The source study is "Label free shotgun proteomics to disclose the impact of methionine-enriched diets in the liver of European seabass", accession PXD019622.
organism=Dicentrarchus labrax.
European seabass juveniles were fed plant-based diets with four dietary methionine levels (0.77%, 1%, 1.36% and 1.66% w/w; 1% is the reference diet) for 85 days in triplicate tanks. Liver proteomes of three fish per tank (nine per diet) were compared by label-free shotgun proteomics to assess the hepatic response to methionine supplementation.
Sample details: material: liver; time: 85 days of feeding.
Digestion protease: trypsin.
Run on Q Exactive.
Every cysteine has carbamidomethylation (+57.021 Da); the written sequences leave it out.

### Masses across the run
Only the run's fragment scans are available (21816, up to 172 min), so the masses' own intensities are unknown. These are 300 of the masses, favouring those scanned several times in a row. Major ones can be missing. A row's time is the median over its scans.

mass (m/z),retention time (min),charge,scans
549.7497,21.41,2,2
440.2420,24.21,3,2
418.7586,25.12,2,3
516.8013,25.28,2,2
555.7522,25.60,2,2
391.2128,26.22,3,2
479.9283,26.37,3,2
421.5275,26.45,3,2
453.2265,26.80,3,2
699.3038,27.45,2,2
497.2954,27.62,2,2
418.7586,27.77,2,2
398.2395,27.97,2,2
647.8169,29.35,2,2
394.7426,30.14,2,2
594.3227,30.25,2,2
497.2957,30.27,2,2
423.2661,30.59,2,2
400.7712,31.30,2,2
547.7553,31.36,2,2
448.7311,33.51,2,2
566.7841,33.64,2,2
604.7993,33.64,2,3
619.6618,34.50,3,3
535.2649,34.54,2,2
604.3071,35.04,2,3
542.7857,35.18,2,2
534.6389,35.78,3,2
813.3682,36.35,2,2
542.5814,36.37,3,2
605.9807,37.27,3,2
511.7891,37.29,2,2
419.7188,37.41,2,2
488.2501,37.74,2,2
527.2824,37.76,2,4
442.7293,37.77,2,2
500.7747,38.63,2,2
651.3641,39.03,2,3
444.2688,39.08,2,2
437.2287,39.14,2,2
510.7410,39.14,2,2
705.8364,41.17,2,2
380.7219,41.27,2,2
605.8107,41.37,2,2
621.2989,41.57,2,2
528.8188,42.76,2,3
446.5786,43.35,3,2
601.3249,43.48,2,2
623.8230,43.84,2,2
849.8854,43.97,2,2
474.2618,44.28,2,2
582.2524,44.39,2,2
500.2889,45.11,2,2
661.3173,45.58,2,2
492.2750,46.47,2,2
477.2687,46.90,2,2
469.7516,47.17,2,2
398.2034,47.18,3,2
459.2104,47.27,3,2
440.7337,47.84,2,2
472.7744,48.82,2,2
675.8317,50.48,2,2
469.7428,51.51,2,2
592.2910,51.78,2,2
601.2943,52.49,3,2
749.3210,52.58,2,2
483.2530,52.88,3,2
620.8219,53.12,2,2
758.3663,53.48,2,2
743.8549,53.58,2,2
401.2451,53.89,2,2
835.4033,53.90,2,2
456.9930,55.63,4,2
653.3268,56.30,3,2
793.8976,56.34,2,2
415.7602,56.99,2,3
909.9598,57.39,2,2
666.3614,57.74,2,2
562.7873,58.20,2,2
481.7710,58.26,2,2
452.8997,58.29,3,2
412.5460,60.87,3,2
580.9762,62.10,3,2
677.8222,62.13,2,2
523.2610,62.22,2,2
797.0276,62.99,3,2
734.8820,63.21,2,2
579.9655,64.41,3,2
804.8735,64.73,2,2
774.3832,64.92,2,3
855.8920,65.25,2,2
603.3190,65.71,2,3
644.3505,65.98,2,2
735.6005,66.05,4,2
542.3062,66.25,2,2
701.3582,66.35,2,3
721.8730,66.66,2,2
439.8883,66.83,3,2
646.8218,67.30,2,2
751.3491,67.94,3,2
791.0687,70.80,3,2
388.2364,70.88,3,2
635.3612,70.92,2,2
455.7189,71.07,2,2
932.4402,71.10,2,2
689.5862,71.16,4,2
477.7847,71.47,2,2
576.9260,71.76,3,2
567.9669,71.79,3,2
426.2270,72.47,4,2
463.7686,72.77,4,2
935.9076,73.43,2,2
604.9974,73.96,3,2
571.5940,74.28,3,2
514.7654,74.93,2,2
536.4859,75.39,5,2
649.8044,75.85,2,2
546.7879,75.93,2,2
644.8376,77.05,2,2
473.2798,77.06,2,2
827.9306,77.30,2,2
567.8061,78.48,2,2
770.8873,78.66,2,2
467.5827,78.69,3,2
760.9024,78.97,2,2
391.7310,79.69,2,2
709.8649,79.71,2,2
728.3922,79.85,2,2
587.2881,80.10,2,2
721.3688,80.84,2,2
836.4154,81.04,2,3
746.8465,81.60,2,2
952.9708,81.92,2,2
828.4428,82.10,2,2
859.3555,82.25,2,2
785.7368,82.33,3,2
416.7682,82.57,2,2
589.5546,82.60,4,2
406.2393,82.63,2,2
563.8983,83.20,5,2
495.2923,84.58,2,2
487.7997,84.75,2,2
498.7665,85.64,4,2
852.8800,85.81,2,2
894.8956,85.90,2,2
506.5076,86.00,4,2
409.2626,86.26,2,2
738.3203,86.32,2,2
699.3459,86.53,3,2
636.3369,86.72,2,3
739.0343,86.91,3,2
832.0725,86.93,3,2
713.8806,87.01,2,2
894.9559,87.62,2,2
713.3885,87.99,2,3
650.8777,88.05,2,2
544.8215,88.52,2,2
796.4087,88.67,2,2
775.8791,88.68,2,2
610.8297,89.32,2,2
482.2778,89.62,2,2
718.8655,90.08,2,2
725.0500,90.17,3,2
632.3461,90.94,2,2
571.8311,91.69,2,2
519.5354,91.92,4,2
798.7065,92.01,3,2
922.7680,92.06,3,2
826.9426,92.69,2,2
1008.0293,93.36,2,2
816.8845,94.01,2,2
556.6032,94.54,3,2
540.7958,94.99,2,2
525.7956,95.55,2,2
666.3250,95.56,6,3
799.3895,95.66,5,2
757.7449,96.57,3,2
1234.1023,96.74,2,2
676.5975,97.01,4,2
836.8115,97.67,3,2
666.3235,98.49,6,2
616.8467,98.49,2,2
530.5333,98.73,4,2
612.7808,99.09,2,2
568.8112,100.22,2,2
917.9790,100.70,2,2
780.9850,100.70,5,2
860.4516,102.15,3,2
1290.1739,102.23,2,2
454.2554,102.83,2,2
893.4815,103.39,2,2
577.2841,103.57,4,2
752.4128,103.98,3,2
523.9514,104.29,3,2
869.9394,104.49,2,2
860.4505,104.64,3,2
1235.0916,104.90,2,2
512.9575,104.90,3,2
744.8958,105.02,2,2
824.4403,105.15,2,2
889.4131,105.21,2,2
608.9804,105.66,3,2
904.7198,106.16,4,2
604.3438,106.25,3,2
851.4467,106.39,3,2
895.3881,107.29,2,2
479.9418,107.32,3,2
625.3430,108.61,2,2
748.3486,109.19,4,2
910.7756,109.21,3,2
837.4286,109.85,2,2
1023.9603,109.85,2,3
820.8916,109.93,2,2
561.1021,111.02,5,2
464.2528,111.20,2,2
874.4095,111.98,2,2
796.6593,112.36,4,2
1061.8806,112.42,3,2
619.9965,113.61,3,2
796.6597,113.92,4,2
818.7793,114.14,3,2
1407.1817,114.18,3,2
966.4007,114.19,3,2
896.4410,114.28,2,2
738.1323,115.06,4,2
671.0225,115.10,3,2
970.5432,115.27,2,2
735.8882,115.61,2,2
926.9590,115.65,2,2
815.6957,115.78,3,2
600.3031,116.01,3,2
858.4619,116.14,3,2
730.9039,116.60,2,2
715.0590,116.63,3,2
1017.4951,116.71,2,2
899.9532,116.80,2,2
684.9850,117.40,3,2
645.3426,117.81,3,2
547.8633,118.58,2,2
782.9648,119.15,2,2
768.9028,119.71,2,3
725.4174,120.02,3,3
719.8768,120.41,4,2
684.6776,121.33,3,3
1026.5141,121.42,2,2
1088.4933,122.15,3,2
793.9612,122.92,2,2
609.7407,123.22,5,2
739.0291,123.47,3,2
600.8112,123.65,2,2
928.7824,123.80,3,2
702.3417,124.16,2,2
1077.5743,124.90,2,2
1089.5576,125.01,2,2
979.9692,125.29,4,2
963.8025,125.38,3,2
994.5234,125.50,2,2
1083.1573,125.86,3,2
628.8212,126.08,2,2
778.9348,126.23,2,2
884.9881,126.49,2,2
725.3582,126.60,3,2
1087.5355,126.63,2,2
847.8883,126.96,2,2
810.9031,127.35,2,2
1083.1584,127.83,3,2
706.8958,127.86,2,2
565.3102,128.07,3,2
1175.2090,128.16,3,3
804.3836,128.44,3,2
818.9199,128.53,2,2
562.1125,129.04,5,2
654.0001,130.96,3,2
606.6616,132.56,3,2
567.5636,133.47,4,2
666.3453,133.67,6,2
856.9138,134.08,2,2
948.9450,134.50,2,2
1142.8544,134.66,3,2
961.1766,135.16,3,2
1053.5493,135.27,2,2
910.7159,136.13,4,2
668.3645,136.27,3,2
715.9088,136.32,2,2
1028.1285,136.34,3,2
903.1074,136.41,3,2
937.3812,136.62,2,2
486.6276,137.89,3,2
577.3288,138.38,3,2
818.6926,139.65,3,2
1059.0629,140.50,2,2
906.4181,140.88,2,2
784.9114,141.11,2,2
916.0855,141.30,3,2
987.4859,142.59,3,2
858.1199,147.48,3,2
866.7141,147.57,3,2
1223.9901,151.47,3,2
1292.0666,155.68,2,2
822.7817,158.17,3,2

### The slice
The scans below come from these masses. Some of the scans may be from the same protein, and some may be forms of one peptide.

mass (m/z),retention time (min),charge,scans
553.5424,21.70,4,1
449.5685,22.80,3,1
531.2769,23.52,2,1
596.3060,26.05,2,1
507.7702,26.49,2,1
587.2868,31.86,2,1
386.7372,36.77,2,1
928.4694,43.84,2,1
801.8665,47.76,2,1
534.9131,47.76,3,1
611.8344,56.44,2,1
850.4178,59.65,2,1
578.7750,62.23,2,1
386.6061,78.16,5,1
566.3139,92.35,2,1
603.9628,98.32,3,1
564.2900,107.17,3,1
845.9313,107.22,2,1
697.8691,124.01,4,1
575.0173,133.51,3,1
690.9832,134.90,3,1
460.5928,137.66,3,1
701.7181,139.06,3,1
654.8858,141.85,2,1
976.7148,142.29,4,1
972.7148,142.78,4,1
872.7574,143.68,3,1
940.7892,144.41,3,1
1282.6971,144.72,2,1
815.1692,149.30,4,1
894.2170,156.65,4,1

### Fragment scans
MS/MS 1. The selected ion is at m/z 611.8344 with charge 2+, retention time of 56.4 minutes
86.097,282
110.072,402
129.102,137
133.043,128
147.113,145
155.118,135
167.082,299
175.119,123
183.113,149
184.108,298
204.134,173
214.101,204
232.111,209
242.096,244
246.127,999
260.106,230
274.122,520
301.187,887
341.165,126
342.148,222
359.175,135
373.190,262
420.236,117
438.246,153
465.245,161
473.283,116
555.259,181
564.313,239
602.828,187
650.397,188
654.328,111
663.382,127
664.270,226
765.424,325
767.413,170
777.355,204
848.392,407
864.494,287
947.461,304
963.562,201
Ion assignments:
86.097 imm(L/I)
110.072 imm(H)
129.102 y1-18
147.113 y1
204.134 y2
232.111 a2
242.096 b2-18
260.106 b2
301.187 y3
341.165 b3-18
342.148 b3-17
359.175 b3
420.236 y4-18
438.246 y4
465.245 int(DVLH)
473.283 y9-18(2+)
555.259 b5-18
602.828 parent-18(2+)
650.397 y6
654.328 b6-18
765.424 y7
767.413 b7-18
864.494 y8
963.562 y9
Sequences that fit:
- QMVVDVLHPGK | 0.99

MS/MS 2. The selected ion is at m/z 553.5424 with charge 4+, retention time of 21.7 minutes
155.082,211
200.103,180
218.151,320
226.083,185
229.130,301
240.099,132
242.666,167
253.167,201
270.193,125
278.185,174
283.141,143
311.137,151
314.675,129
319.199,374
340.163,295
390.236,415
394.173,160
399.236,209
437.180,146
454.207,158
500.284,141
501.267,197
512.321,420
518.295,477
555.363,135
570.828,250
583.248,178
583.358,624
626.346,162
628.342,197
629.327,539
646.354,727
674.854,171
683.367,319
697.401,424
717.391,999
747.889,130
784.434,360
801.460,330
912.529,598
Ion assignments:
155.082 int(PG)
200.103 int(AQ)
218.151 y2
253.167 b2-17
270.193 b2
314.675 y6-18(2+)
319.199 y3
340.163 int(PGGQ)
390.236 y4
399.236 b3
454.207 int(PGGQN)
500.284 y5-18
501.267 y5-17
512.321 b4
518.295 y5
555.363 a5
583.248 int(PGGQNE)
583.358 b5
626.346 b12(2+)
628.342 y6-18
629.327 y6-17
646.354 y6
674.854 b13-17(2+)
683.367 b13(2+)
697.401 b6
717.391 y7
747.889 b14(2+)
784.434 b7
912.529 b8
Sequences that fit:
- LRELANSKPGGQNEAQQATAK | 0.99

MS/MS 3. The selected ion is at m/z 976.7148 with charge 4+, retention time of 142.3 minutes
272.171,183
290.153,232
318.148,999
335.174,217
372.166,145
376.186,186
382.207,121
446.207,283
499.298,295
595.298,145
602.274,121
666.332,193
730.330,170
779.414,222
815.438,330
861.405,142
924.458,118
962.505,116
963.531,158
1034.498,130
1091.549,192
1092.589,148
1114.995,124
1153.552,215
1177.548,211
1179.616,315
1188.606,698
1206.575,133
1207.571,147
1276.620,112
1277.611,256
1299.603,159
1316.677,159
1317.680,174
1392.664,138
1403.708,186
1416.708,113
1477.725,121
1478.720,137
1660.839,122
Ion assignments:
290.153 a3
318.148 b3
382.207 b4-64
446.207 b4
595.298 y4
666.332 y5
779.414 y6
963.531 y8
1092.589 y9
1153.552 y33(3+)
1179.616 y10
1316.677 y11
1317.680 y11 M+1
1403.708 y12
1660.839 y15
Sequences that fit:
- M(+15.99)GLQPDGIVGHSVGELACGYADGSLSHSEAILAAYWR | 0.90

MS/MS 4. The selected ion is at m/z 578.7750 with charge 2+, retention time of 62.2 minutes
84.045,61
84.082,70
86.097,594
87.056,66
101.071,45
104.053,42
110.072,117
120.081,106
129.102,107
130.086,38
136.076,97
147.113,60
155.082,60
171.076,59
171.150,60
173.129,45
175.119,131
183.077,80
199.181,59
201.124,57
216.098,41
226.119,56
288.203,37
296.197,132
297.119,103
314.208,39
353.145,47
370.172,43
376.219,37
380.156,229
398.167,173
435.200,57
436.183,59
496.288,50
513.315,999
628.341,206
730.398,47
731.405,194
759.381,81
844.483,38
Ion assignments:
84.045 a1
86.097 imm(L/I)
87.056 imm(N)
101.071 imm(Q)
104.053 imm(M)
155.082 a2
175.119 y1
183.077 b2
216.098 int(NT)
226.119 int(PQ)
288.203 y2
297.119 b3
370.172 a4
380.156 b4-18
398.167 b4
496.288 y4-17
513.315 y4
628.341 y5
759.381 y6
Sequences that fit:
- (-17.03)-QANTMDPQLR | 0.99

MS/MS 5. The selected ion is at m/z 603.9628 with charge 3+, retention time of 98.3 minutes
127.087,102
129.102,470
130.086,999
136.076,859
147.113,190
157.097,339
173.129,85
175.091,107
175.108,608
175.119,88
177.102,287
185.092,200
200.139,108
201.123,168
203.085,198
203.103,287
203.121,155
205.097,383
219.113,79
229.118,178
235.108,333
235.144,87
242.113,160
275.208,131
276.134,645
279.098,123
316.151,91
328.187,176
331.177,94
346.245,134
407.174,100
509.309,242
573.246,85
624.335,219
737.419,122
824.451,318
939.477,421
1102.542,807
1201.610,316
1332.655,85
Ion assignments:
129.102 y1-18
130.086 y1-17
136.076 imm(Y)
147.113 y1
173.129 int(SL-28)
175.091 int(AM-28)
175.108 a2
177.102 int(GF-28)
185.092 b2-18
200.139 int(AK)
201.123 int(SL)
203.085 int(AM)
203.103 b2
205.097 int(GF)
219.113 int(FA)
229.118 int(LD)
235.108 int(YA)
242.113 b3-18
275.208 y2
276.134 int(GFA)
279.098 int(YD)
316.151 int(DSL)
346.245 y3
407.174 int(GFAM)
509.309 y4
624.335 y5
737.419 y6
824.451 y7
939.477 y8
1102.542 y9
1201.610 y10
1332.655 y11
Sequences that fit:
- TTGFAMVYDSLDYAKK | 0.99

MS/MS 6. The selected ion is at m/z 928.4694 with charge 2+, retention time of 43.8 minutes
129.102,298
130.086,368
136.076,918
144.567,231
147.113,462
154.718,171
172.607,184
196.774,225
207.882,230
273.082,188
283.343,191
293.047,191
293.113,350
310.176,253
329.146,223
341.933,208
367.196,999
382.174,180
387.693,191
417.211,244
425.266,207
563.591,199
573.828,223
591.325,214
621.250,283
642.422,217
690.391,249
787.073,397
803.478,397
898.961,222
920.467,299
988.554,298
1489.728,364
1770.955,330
Ion assignments:
129.102 y1-18
130.086 y1-17
136.076 imm(Y)
147.113 y1
310.176 y2
367.196 y3
591.325 b5
690.391 b6
803.478 b7
988.554 b9
1489.728 b14
Sequences that fit:
- RVYATVLNAGNNTDGYK | 0.90

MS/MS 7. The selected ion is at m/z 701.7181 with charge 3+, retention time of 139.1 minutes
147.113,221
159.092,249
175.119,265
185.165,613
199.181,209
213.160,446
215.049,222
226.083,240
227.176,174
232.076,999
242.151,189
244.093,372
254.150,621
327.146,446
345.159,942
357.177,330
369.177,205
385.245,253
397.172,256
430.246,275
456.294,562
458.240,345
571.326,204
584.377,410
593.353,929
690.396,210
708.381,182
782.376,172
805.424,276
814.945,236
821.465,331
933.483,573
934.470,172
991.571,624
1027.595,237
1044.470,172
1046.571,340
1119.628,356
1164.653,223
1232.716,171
Ion assignments:
175.119 y1
199.181 int(LL-28)
227.176 int(LL)
232.076 b2
242.151 int(LQ)
244.093 int(QD)
327.146 b3-18
345.159 b3
357.177 int(LQD)
430.246 a4
456.294 y4
458.240 b4
593.353 y5
708.381 y6
814.945 y15-17(2+)
821.465 y7
991.571 y9
1119.628 y10
1232.716 y11
Sequences that fit:
- ACLLQDGLLQGLLDHPALR | 0.99

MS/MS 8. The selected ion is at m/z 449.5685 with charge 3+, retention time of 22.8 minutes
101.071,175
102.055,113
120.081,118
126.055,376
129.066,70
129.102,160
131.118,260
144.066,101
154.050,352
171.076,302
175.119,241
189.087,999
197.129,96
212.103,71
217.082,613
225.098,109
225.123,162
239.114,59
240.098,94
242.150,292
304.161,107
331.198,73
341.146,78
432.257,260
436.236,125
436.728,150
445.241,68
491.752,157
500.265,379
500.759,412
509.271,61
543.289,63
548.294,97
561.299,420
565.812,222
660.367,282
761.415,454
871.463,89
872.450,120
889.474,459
Ion assignments:
101.071 imm(Q)
102.055 imm(E)
175.119 y1
189.087 a2
217.082 b2
242.150 int(LQ)
304.161 y2
432.257 y3
436.236 y7-18(2+)
436.728 y7-17(2+)
445.241 y7(2+)
500.265 y8-18(2+)
500.759 y8-17(2+)
509.271 y8(2+)
543.289 y4-18
561.299 y4
565.812 y9(2+)
660.367 y5
761.415 y6
871.463 y7-18
872.450 y7-17
889.474 y7
Sequences that fit:
- SELQQTVEKER | 0.99

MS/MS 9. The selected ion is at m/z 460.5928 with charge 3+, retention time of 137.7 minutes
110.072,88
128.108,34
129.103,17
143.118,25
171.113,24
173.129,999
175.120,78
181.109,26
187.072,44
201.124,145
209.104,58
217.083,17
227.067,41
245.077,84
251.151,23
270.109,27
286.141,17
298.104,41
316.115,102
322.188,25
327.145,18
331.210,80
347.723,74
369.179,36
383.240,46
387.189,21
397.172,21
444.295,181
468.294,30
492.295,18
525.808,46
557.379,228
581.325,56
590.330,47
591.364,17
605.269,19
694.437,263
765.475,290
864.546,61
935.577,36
Ion assignments:
110.072 imm(H)
143.118 int(AV-28)
171.113 int(AV)
173.129 a2
175.120 y1
181.109 int(AH-28)
187.072 int(DA)
201.124 b2
209.104 int(AH)
217.083 int(ED-28)
227.067 int(ED-18)
245.077 int(ED)
251.151 int(HI)
286.141 int(DAV)
298.104 int(EDA-18)
316.115 int(EDA)
322.188 int(AHI)
331.210 y3
347.723 y6(2+)
383.240 y7(2+)
444.295 y4
468.294 y9(2+)
525.808 y10(2+)
557.379 y5
581.325 y11-18(2+)
590.330 y11(2+)
694.437 y6
765.475 y7
864.546 y8
935.577 y9
Sequences that fit:
- SLEDAVAHILGVR | 0.99

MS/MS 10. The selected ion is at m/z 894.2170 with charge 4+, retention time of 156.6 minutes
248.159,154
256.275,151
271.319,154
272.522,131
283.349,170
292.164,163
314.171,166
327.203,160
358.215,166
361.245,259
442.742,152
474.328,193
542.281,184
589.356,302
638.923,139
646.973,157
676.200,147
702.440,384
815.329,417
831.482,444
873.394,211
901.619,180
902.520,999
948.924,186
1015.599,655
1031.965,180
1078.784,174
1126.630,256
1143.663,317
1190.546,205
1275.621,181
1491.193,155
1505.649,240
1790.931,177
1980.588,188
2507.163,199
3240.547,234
Ion assignments:
248.159 y2
314.171 int(IAE)
327.203 int(ALAA)
358.215 b3
361.245 y3
474.328 y4
589.356 y5
702.440 y6
831.482 y7
873.394 b8
902.520 y8
1015.599 y9
1031.965 b19(2+)
1126.630 y10-17
1143.663 y10
Sequences that fit:
- LLMEADEATFEDTAHAFVALAAIQIAEIDLLTK | 0.90

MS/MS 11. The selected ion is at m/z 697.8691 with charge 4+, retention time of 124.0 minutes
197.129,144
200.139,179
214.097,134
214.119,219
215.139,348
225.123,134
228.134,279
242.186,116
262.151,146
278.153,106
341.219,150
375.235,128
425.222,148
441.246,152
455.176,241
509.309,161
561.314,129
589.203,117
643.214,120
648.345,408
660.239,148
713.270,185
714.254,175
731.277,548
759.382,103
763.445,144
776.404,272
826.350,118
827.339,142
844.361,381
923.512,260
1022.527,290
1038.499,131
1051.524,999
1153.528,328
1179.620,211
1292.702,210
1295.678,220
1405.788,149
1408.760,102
Ion assignments:
200.139 int(NL-28)
214.119 int(VN)
228.134 int(NL)
242.186 int(LK)
278.153 y2
341.219 int(NLL)
425.222 y3
441.246 int(KPNT)
589.203 b5
643.214 b6-17
660.239 b6
713.270 b7-18
714.254 b7-17
731.277 b7
826.350 b8-18
827.339 b8-17
844.361 b8
923.512 y17(2+)
1051.524 y9
1179.620 y10
1292.702 y11
1405.788 y12
Sequences that fit:
- QGQCDAALVGGVNLLLKPNTSVQFMK | 0.90

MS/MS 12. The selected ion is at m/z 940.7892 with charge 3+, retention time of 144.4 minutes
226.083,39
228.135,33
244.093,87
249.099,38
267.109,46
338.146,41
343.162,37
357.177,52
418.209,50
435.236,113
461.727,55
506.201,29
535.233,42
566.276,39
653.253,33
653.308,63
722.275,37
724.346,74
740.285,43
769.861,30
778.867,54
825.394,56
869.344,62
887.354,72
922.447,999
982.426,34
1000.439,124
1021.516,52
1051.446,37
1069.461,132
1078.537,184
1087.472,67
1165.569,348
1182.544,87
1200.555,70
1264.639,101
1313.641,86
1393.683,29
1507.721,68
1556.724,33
Ion assignments:
226.083 int(NE-18)
228.135 int(LN)
244.093 int(NE)
249.099 b2-18
267.109 b2
338.146 b3
343.162 int(NEV)
357.177 int(LNE)
418.209 y3-17
435.236 y3
461.727 y8(2+)
506.201 b5-18
535.233 b10-18(2+)
566.276 y4
653.253 b6
653.308 y5
722.275 b7-18
724.346 y6
740.285 b7
769.861 b14-18(2+)
778.867 b14(2+)
825.394 y7
869.344 b8-18
887.354 b8
922.447 y8
982.426 b9-18
1000.439 b9
1021.516 y9
1069.461 b10-18
1078.537 y10
1087.472 b10
1165.569 y11
1182.544 b11-18
1200.555 b11
1264.639 y12
1313.641 b12
1393.683 y13
1507.721 y14
1556.724 b14
Sequences that fit:
- EHAADESFLSLLNEVSGVPTASMPYR | 0.99

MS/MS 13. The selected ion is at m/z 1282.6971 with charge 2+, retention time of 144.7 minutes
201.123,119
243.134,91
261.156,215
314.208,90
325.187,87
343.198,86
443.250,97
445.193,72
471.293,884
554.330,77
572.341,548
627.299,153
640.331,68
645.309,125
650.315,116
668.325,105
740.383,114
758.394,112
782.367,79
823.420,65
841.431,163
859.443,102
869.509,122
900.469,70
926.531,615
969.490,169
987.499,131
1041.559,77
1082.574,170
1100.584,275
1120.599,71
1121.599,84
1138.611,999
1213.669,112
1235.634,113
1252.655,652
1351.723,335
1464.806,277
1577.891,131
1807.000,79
Ion assignments:
201.123 b2
243.134 int(LE)
261.156 y2
314.208 b3
325.187 int(PLN)
343.198 int(LTQ)
443.250 b4
445.193 int(LESD)
471.293 y4
554.330 y5-18
572.341 y5
627.299 b6-18
645.309 b6
740.383 b7-18
758.394 b7
841.431 b8-18
859.443 b8
869.509 y8
926.531 y9
969.490 b9-18
987.499 b9
1041.559 y10
1082.574 b10-18
1100.584 b10
1120.599 y11-18
1121.599 y11-18 M+1
1138.611 y11
1213.669 b11
1235.634 y12-17
1252.655 y12
1351.723 y13
1464.806 y14
1577.891 y15
1807.000 y17
Sequences that fit:
- SLLESDLTQLLVNPDGPTVTPLNK | 0.99

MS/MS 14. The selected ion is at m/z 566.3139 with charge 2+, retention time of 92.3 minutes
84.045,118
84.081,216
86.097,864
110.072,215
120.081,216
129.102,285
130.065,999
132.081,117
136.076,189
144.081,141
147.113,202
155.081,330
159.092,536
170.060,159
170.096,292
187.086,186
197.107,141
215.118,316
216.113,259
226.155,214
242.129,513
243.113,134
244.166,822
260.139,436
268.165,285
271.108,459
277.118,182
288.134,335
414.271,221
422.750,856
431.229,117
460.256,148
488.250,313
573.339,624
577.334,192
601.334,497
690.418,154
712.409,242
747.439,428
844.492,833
Ion assignments:
84.081 imm(K-17)
86.097 imm(L/I)
129.102 y1-18
136.076 imm(Y)
147.113 y1
155.081 int(PG)
159.092 imm(W)
226.155 y2-18
244.166 y2
260.139 a2
268.165 int(PGL)
288.134 b2
414.271 y4
422.750 y8(2+)
431.229 int(PGLY)
488.250 int(PGLYG)
577.334 y5
601.334 int(PGLYGL)
690.418 y6
747.439 y7
844.492 y8
Sequences that fit:
- WTPGLYGLPK | 0.99

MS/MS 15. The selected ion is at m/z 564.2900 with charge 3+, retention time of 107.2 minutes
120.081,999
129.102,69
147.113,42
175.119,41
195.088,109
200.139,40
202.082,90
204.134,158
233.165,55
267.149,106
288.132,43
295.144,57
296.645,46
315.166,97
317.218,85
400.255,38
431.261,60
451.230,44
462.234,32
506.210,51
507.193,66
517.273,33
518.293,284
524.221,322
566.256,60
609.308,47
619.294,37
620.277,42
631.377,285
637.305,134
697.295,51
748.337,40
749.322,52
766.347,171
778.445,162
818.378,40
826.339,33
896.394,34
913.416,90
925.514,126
Ion assignments:
120.081 imm(F)
129.102 y1-18
147.113 y1
195.088 b2
202.082 int(SN)
204.134 y2
267.149 int(FF-28)
295.144 int(FF)
315.166 int(LSN)
317.218 y3
431.261 y4
462.234 int(FLSN)
506.210 b5-18
507.193 b5-17
518.293 y5
524.221 b5
609.308 a6
619.294 b6-18
620.277 b6-17
631.377 y6
637.305 b6
748.337 b7-18
749.322 b7-17
766.347 b7
778.445 y7
896.394 b8-17
913.416 b8
925.514 y8
Sequences that fit:
- GHTNNLEFFLSNIGK | 0.99

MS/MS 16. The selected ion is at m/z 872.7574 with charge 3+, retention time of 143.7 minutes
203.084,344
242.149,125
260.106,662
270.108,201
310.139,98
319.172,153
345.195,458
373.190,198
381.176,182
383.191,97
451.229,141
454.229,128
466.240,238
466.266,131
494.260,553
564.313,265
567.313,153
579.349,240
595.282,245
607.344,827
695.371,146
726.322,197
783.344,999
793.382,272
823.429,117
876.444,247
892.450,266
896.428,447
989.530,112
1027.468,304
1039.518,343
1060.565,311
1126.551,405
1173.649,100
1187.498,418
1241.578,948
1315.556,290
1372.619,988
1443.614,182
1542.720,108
Ion assignments:
242.149 int(LQ)
270.108 int(PGD)
310.139 int(PPD)
319.172 y3
381.176 int(PPDA)
383.191 int(IPGD)
454.229 int(PGDLA)
466.240 y4
466.266 a5
494.260 b5
567.313 int(PGDLAL)
579.349 a6
595.282 y5
607.344 b6
726.322 y6
783.344 y7
876.444 b9
896.428 y8
989.530 b10
1027.468 y9
1060.565 b11
1173.649 b12
1187.498 y10
1315.556 y11
1443.614 y12
Sequences that fit:
- LPPDAIPGDLALQQCMLGMEFSGR | 0.99

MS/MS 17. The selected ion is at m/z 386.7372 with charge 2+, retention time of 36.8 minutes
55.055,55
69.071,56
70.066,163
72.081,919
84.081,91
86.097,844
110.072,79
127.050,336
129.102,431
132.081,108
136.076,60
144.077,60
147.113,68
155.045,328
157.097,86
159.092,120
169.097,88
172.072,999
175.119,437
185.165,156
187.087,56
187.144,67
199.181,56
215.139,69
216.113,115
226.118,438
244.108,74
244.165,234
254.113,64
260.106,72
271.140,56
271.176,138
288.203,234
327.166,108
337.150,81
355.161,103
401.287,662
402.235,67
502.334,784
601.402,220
Ion assignments:
72.081 imm(V)
86.097 imm(L/I)
144.077 a2
155.045 b2-17
172.072 b2
175.119 y1
187.144 int(TL-28)
215.139 int(TL)
254.113 b3-17
271.140 b3
271.176 y2-17
288.203 y2
355.161 b4-17
401.287 y3
502.334 y4
601.402 y5
Sequences that fit:
- GNVTLLR | 0.98

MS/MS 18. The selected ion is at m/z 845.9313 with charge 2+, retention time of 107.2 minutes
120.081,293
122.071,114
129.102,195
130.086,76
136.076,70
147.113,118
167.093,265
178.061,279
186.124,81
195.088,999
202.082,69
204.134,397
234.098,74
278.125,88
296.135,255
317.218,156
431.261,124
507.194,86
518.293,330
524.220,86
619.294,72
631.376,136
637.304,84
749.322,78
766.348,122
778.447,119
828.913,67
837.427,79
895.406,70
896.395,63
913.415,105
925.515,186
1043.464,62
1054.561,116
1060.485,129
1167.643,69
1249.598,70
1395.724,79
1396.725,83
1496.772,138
Same neutral mass as scan 15, in a different charge state and at about the same time. The peaks in common include that scan's y1, y2, y3, y4, y5, y6, y7 and y8.
Ion assignments:
120.081 imm(F)
129.102 y1-18
130.086 y1-17
147.113 y1
167.093 a2
186.124 y2-18
195.088 b2
202.082 int(SN)
204.134 y2
278.125 b3-18
296.135 b3
317.218 y3
431.261 y4
507.194 b5-17
518.293 y5
524.220 b5
619.294 b6-18
631.376 y6
637.304 b6
749.322 b7-17
766.348 b7
778.447 y7
895.406 b8-18
896.395 b8-17
913.415 b8
925.515 y8
1043.464 b9-17
1054.561 y9
1060.485 b9
1167.643 y10
1395.724 y12
1396.725 y12 M+1
1496.772 y13
Sequences that fit:
- GHTNNLEFFLSNIGK | 0.99

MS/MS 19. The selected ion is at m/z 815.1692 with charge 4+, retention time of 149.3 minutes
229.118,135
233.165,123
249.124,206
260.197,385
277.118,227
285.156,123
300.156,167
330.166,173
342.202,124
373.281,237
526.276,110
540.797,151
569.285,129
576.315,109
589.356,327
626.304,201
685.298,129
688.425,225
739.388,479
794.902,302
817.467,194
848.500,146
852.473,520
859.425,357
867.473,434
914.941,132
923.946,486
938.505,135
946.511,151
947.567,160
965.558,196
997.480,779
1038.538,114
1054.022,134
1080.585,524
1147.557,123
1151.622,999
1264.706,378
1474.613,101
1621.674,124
Ion assignments:
229.118 int(LD)
249.124 int(FE-28)
260.197 y2
277.118 int(FE)
285.156 b3
300.156 int(LDA)
330.166 int(SEL)
342.202 int(LLD)
373.281 y3
540.797 b10(2+)
569.285 b5
576.315 b11(2+)
589.356 y5
626.304 b6
688.425 y6
739.388 b7
794.902 y13(2+)
817.467 y7
852.473 b8
859.425 y14(2+)
914.941 y15-18(2+)
923.946 y15(2+)
946.511 y8
965.558 b9
997.480 y16(2+)
1054.022 y17(2+)
1080.585 b10
1151.622 b11
1264.706 b12
Sequences that fit:
- NVAFHGILLDALFEEGNREWEEVSELLK | 0.99

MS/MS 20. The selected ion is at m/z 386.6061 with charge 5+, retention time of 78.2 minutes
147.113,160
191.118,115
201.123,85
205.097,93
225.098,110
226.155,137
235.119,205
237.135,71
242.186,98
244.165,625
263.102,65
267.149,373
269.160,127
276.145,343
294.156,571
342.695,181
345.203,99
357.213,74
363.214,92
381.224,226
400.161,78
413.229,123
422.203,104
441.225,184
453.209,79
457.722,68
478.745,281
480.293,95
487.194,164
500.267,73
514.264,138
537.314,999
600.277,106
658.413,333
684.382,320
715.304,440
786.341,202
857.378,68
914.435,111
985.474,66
Ion assignments:
147.113 y1
191.118 y3(2+)
201.123 int(IS)
205.097 int(FG)
225.098 int(SH)
226.155 y2-18
235.119 int(HP)
237.135 int(VH)
242.186 b2
244.165 y2
263.102 int(FD)
269.160 y5(2+)
294.156 int(GVH)
342.695 y6(2+)
357.213 b3
363.214 y3-18
381.224 y3
400.161 int(HFD)
441.225 int(FGVH)
453.209 int(DISH)
478.745 b8(2+)
480.293 y4
487.194 int(SHFD)
514.264 b9(2+)
537.314 y5
684.382 y6
Sequences that fit:
- LKDISHFDAAFFGVHPK | 0.99

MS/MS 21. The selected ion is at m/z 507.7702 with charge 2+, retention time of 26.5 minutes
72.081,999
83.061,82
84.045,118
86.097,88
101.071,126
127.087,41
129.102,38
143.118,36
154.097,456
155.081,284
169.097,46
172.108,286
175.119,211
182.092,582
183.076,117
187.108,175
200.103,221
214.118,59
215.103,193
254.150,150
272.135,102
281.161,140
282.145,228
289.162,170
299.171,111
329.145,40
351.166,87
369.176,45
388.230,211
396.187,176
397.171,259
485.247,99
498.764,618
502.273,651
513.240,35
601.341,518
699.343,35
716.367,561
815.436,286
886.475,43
Ion assignments:
72.081 imm(V)
84.045 imm(Q-17)
101.071 a1
172.108 a2
175.119 y1
182.092 b2-18
183.076 b2-17
187.108 int(VD-28)
200.103 b2
214.118 int(VN)
215.103 int(VD)
272.135 y2-17
281.161 b3-18
282.145 b3-17
289.162 y2
299.171 b3
329.145 int(DVN)
388.230 y3
396.187 b4-18
397.171 b4-17
485.247 y4-17
498.764 parent-18(2+)
502.273 y4
601.341 y5
699.343 y6-17
716.367 y6
815.436 y7
886.475 y8
Sequences that fit:
- QAVDVNVNR | 0.99

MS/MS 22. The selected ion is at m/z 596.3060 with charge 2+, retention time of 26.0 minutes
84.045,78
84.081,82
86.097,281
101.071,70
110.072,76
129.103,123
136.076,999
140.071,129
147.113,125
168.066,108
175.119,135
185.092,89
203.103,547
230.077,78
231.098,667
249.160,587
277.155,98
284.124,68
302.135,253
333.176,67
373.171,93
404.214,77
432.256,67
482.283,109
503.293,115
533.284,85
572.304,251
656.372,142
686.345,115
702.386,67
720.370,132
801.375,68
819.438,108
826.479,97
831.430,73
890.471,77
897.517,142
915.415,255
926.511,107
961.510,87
Ion assignments:
84.045 imm(E-18)
84.081 imm(K-17)
86.097 imm(L/I)
101.071 imm(Q)
129.103 y1-18
147.113 y1
203.103 a2
231.098 b2
284.124 b3-18
302.135 b3
373.171 b4
656.372 y6-64
720.370 y6
819.438 y7
826.479 y8-64
890.471 y8
897.517 y9-64
961.510 y9
Sequences that fit:
- TEAAVNAM(+15.99)LQK | 0.99

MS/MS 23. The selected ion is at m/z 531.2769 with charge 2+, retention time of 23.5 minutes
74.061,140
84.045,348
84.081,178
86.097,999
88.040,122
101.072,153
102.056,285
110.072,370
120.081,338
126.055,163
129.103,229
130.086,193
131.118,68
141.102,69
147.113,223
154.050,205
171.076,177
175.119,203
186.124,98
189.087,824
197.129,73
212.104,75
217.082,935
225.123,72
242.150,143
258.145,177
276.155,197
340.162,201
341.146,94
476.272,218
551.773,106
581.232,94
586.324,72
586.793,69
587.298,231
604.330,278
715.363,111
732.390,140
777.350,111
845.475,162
Compared with scan 8, this peptide measures about 285.14 Da lighter. The peaks in common include scan 8's b2. Moved by the same mass: that scan's y3 to 147.113 (y1 here), y4 to 276.155 (y2 here), y6 to 476.272 (y4 here), y7 to 604.330 (y5 here).
Ion assignments:
74.061 imm(T)
84.045 imm(E-18)
84.081 imm(K-17)
86.097 imm(L/I)
101.072 imm(Q)
102.056 imm(E)
129.103 y1-18
130.086 y1-17
147.113 y1
189.087 a2
217.082 b2
242.150 int(LQ)
258.145 y2-18
276.155 y2
476.272 y4
586.324 y5-18
604.330 y5
715.363 y6-17
732.390 y6
845.475 y7
Sequences that fit:
- SELQQTVEK | 0.99

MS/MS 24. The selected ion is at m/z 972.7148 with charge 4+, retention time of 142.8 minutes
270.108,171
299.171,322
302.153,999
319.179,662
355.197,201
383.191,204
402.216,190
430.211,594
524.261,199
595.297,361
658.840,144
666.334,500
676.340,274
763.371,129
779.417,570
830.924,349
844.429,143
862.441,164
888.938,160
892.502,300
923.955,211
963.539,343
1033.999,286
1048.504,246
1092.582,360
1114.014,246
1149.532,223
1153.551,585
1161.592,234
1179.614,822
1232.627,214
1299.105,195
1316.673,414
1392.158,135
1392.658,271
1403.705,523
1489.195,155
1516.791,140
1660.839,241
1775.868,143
Compared with scan 3, the neutral mass is about 16.00 Da lighter. Recurring here: that scan's y6, y8, y9, y10, y11, y12, y15 and y33(3+). Moved by the same mass: that scan's b3 to 302.153, b4 to 430.211.
Ion assignments:
270.108 int(PDG)
299.171 int(GLQ)
302.153 b3
383.191 int(PDGI)
402.216 a4
430.211 b4
524.261 y3
595.297 y4
658.840 y11(2+)
666.334 y5
779.417 y6
830.924 y15(2+)
892.502 y7
923.955 y17(2+)
963.539 y8
1033.999 y19(2+)
1092.582 y9
1114.014 y20(2+)
1149.532 y21(2+)
1153.551 y33(3+)
1161.592 y10-18
1179.614 y10
1299.105 y24(2+)
1316.673 y11
1392.158 y26(2+)
1392.658 y26(2+) M+1
1403.705 y12
1489.195 y28(2+)
1516.791 y13
1660.839 y15
1775.868 y16
Sequences that fit:
- MGLQPDGIVGHSVGELACGYADGSLSHSEAILAAYWR | 0.99

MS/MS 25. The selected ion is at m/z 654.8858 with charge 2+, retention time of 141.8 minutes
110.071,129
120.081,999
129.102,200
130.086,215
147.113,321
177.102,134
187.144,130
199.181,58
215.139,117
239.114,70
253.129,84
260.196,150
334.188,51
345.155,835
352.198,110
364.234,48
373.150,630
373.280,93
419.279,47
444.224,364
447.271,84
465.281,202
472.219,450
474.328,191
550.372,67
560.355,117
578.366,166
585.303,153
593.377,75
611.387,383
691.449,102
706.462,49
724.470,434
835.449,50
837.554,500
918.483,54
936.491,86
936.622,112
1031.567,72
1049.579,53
Ion assignments:
110.071 imm(H)
120.081 imm(F)
129.102 y1-18
130.086 y1-17
147.113 y1
187.144 int(TL-28)
215.139 int(TL)
239.114 int(HT)
260.196 y2
334.188 int(LHT-18)
345.155 a4
352.198 int(LHT)
364.234 int(LLH)
373.150 b4
373.280 y3
419.279 y7(2+)
444.224 a5
465.281 int(LLHT)
472.219 b5
474.328 y4
585.303 b6
593.377 y5-18
611.387 y5
706.462 y6-18
724.470 y6
835.449 b8
837.554 y7
918.483 b9-18
936.491 b9
936.622 y8
1031.567 b10-18
1049.579 b10
Sequences that fit:
- (-17.03)-QGGFVLLHTLLK | 0.99

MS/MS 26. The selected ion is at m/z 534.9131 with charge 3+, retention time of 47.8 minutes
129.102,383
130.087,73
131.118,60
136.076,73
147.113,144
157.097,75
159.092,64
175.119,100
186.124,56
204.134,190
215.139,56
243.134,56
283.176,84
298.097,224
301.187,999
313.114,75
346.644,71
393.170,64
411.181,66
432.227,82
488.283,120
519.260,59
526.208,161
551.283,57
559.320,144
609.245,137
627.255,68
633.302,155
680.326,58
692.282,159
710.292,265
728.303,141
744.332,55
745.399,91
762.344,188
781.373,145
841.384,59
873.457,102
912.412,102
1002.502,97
Ion assignments:
129.102 y1-18
130.087 y1-17
147.113 y1
186.124 y2-18
204.134 y2
215.139 int(TL)
243.134 int(LE)
283.176 y3-18
298.097 b2
301.187 y3
393.170 b3-18
411.181 b3
432.227 y4
519.260 y5
526.208 b4
609.245 b5-18
627.255 b5
633.302 y6
710.292 b6-18
728.303 b6
744.332 y7-18
762.344 y7
841.384 b7
Sequences that fit:
- HCLDTTLENSMPGK | 0.99
Another precursor seems to contribute: GVMTEFQEK (2+, m/z 534.76): b2 157.097, y4 551.283, y5 680.326, y6 781.373, y7 912.412

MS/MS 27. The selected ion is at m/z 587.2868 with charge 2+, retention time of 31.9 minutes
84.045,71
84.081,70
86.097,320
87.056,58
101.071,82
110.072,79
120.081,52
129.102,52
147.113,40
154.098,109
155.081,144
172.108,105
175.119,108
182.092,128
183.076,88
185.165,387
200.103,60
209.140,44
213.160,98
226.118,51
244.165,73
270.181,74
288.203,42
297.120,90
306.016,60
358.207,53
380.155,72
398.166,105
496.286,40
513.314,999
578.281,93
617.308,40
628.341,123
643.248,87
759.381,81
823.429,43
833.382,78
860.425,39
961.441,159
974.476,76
Against scan 4, this peptide measures about 17.02 Da heavier. The peaks in common include that scan's y1, y2, y4, y5 and y6. Moved by the same mass: that scan's b2 to 200.103.
Ion assignments:
84.045 imm(Q-17)
86.097 imm(L/I)
87.056 imm(N)
101.071 a1
172.108 a2
175.119 y1
182.092 b2-18
183.076 b2-17
200.103 b2
226.118 int(PQ)
288.203 y2
297.120 b3-17
398.166 b4-17
496.286 y4-17
513.314 y4
578.281 parent-18(2+)
628.341 y5
643.248 b6-18
759.381 y6
860.425 y7
974.476 y8
Sequences that fit:
- QANTMDPQLR | 0.99
Another precursor seems to contribute: VLGATDCVNPK (2+, m/z 587.30): y1 147.113, b2 213.160, y2 244.165, b3 270.181, y3 358.207, y5 617.308, y7 833.382, y9 961.441

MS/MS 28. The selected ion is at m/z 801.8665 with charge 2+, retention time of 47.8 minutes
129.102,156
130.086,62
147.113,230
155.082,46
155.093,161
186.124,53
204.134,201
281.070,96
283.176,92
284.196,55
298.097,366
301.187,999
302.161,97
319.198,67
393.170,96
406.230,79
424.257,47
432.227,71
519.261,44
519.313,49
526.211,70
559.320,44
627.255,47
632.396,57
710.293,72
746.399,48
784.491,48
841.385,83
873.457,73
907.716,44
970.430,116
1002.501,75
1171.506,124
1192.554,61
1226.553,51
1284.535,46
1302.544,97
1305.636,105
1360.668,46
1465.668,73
Same neutral mass as scan 26, at another charge and at about the same time. The peaks in common include scan 26's b4, b5, b7, y1, y2, y3, y4 and y5.
Ion assignments:
129.102 y1-18
130.086 y1-17
147.113 y1
155.082 int(PG)
186.124 y2-18
204.134 y2
283.176 y3-18
298.097 b2
301.187 y3
393.170 b3-18
432.227 y4
519.261 y5
526.211 b4
627.255 b5
710.293 b6-18
841.385 b7
970.430 b8
1171.506 b10
1192.554 y11
1284.535 b11-18
1302.544 b11
1305.636 y12
1465.668 y13
Sequences that fit:
- HCLDTTLENSMPGK | 0.99

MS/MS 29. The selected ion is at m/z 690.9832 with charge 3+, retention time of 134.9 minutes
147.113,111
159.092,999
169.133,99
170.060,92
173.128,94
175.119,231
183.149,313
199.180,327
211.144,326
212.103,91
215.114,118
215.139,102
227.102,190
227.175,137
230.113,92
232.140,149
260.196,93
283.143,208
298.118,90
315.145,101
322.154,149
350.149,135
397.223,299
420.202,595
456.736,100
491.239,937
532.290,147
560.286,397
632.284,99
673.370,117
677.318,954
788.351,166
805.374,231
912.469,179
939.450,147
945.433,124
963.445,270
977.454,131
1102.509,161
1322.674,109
Ion assignments:
159.092 imm(W)
175.119 y1
183.149 a2
211.144 b2
212.103 int(TQ-18)
215.114 y2-17
230.113 int(TQ)
232.140 y2
315.145 int(QW)
322.154 int(WY-28)
350.149 int(WY)
397.223 b3
420.202 y4
491.239 y5
532.290 a4
560.286 b4
673.370 b5
677.318 y6
788.351 y7-17
805.374 y7
945.433 y9-18
963.445 y9
977.454 b8
Sequences that fit:
- PLWYICSGMGTQWAGMGR | 0.99

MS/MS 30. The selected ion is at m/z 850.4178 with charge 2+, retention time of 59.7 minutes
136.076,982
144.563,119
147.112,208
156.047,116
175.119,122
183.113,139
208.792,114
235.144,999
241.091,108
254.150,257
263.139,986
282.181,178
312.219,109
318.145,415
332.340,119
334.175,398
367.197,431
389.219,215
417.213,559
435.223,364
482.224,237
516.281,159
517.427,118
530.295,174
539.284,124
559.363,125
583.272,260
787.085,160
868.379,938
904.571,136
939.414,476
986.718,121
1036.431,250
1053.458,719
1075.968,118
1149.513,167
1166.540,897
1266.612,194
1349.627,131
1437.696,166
Compared with scan 6, this peptide measures about 156.10 Da lighter. The peaks in common include scan 6's y1 and y3. Moved by the same mass: that scan's b5 to 435.223 (b4 here).
Ion assignments:
136.076 imm(Y)
147.112 y1
235.144 a2
263.139 b2
334.175 b3
367.197 y3
417.213 b4-18
435.223 b4
482.224 y4
516.281 b5-18
583.272 y5
868.379 y8
939.414 y9
1036.431 y10-17
1053.458 y10
1149.513 y11-17
1166.540 y11
1349.627 y13-17
1437.696 y14
Sequences that fit:
- VYATVLNAGNNTDGYK | 0.99

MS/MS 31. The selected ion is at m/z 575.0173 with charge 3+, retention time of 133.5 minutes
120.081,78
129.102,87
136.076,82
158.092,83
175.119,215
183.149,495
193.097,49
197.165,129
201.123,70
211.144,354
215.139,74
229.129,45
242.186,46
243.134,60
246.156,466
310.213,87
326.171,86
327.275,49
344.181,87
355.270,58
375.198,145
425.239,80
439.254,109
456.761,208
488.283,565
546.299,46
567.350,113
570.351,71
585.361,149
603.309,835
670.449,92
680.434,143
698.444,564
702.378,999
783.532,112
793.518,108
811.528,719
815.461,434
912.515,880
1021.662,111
Ion assignments:
158.092 y1-17
175.119 y1
183.149 int(LP-28)
211.144 int(LP)
215.139 int(TL)
229.129 y2-17
242.186 b2
243.134 int(LE)
246.156 y2
310.213 int(PLV)
326.171 int(LET-18)
327.275 a3
344.181 int(LET)
355.270 b3
375.198 y3
425.239 int(PLVD)
456.761 y8(2+)
488.283 y4
567.350 b5-18
585.361 b5
603.309 y5
670.449 a6
680.434 b6-18
698.444 b6
702.378 y6
783.532 a7
793.518 b7-18
811.528 b7
815.461 y7
912.515 y8
1021.662 b9
Sequences that fit:
- KLLETLLPLVDLEAR | 0.99

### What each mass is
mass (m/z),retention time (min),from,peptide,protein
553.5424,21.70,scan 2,LRELANSKPGGQNEAQQATAK,Fatty acid synthase (A0A8C4H7B7)
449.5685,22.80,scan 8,SELQQTVEKER,Fatty acid synthase (A0A8C4H7B7)
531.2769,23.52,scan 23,SELQQTVEK,Fatty acid synthase (A0A8C4H7B7)
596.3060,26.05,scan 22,TEAAVNAM(+15.99)LQK,Fatty acid synthase (A0A8C4H7B7)
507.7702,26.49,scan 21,QAVDVNVNR,Fatty acid synthase (A0A8C4H7B7)
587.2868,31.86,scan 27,QANTMDPQLR,Fatty acid synthase (A0A8C4H7B7)
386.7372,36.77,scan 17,GNVTLLR,Fatty acid synthase (A0A8C4H7B7)
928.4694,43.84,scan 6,RVYATVLNAGNNTDGYK,Fatty acid synthase (A0A8C4H7B7)
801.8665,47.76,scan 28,HCLDTTLENSMPGK,Fatty acid synthase (A0A8C4H7B7)
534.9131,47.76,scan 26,HCLDTTLENSMPGK,Fatty acid synthase (A0A8C4H7B7)
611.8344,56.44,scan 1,QMVVDVLHPGK,rps24
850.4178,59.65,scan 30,VYATVLNAGNNTDGYK,Fatty acid synthase (A0A8C4H7B7)
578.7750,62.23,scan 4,(-17.03)-QANTMDPQLR,Fatty acid synthase (A0A8C4H7B7)
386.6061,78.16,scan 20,LKDISHFDAAFFGVHPK,Fatty acid synthase (A0A8C4H7B7)
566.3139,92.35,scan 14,WTPGLYGLPK,Fatty acid synthase (A0A8C4H7B7)
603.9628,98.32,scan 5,TTGFAMVYDSLDYAKK,rps24
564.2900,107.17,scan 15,GHTNNLEFFLSNIGK,Fatty acid synthase (A0A8C4H7B7)
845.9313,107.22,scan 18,GHTNNLEFFLSNIGK,Fatty acid synthase (A0A8C4H7B7)
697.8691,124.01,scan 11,QGQCDAALVGGVNLLLKPNTSVQFMK,Fatty acid synthase (A0A8C4H7B7)
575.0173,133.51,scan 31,KLLETLLPLVDLEAR,Fatty acid synthase (A0A8C4H7B7)
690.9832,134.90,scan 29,PLWYICSGMGTQWAGMGR,Fatty acid synthase (A0A8C4H7B7)
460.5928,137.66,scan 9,SLEDAVAHILGVR,Fatty acid synthase (A0A8C4H7B7)
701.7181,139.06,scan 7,ACLLQDGLLQGLLDHPALR,Fatty acid synthase (A0A8C4H7B7)
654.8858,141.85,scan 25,(-17.03)-QGGFVLLHTLLK,Fatty acid synthase (A0A8C4H7B7)
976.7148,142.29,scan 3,M(+15.99)GLQPDGIVGHSVGELACGYADGSLSHSEAILAAYWR,Fatty acid synthase (A0A8C4H7B7)
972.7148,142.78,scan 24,MGLQPDGIVGHSVGELACGYADGSLSHSEAILAAYWR,Fatty acid synthase (A0A8C4H7B7)
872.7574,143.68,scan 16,LPPDAIPGDLALQQCMLGMEFSGR,Fatty acid synthase (A0A8C4H7B7)
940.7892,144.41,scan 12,EHAADESFLSLLNEVSGVPTASMPYR,Fatty acid synthase (A0A8C4H7B7)
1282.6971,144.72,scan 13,SLLESDLTQLLVNPDGPTVTPLNK,Fatty acid synthase (A0A8C4H7B7)
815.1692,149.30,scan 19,NVAFHGILLDALFEEGNREWEEVSELLK,Fatty acid synthase (A0A8C4H7B7)
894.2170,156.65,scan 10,LLMEADEATFEDTAHAFVALAAIQIAEIDLLTK,Fatty acid synthase (A0A8C4H7B7)

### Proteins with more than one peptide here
- Scans 1 and 5: 2 peptides of 40S ribosomal protein S24 (rps24, A0A8P4FWW1). These scans cover residues 22-32 and 69-84 of its 131 residues.
- Scans 2, 3, 4, 6, 7, 8, 9, 10, 11, 12, 13, 14, 15, 16, 17, 18, 19, 20, 21, 22, 23, 24, 25, 26, 27, 28, 29, 30 and 31: 25 peptides of Fatty acid synthase (A0A8C4H7B7). These scans cover residues 40-49, 54-80, 177-202, 241-257, 466-476, 479-504, 527-544, 573-642, 824-838, 1114-1122, 1225-1268, 1370-1381, 1614-1637, 1819-1846, 2157-2169, 2218-2238, 2244-2267, 2410-2424 and 2469-2475 of its 2539 residues.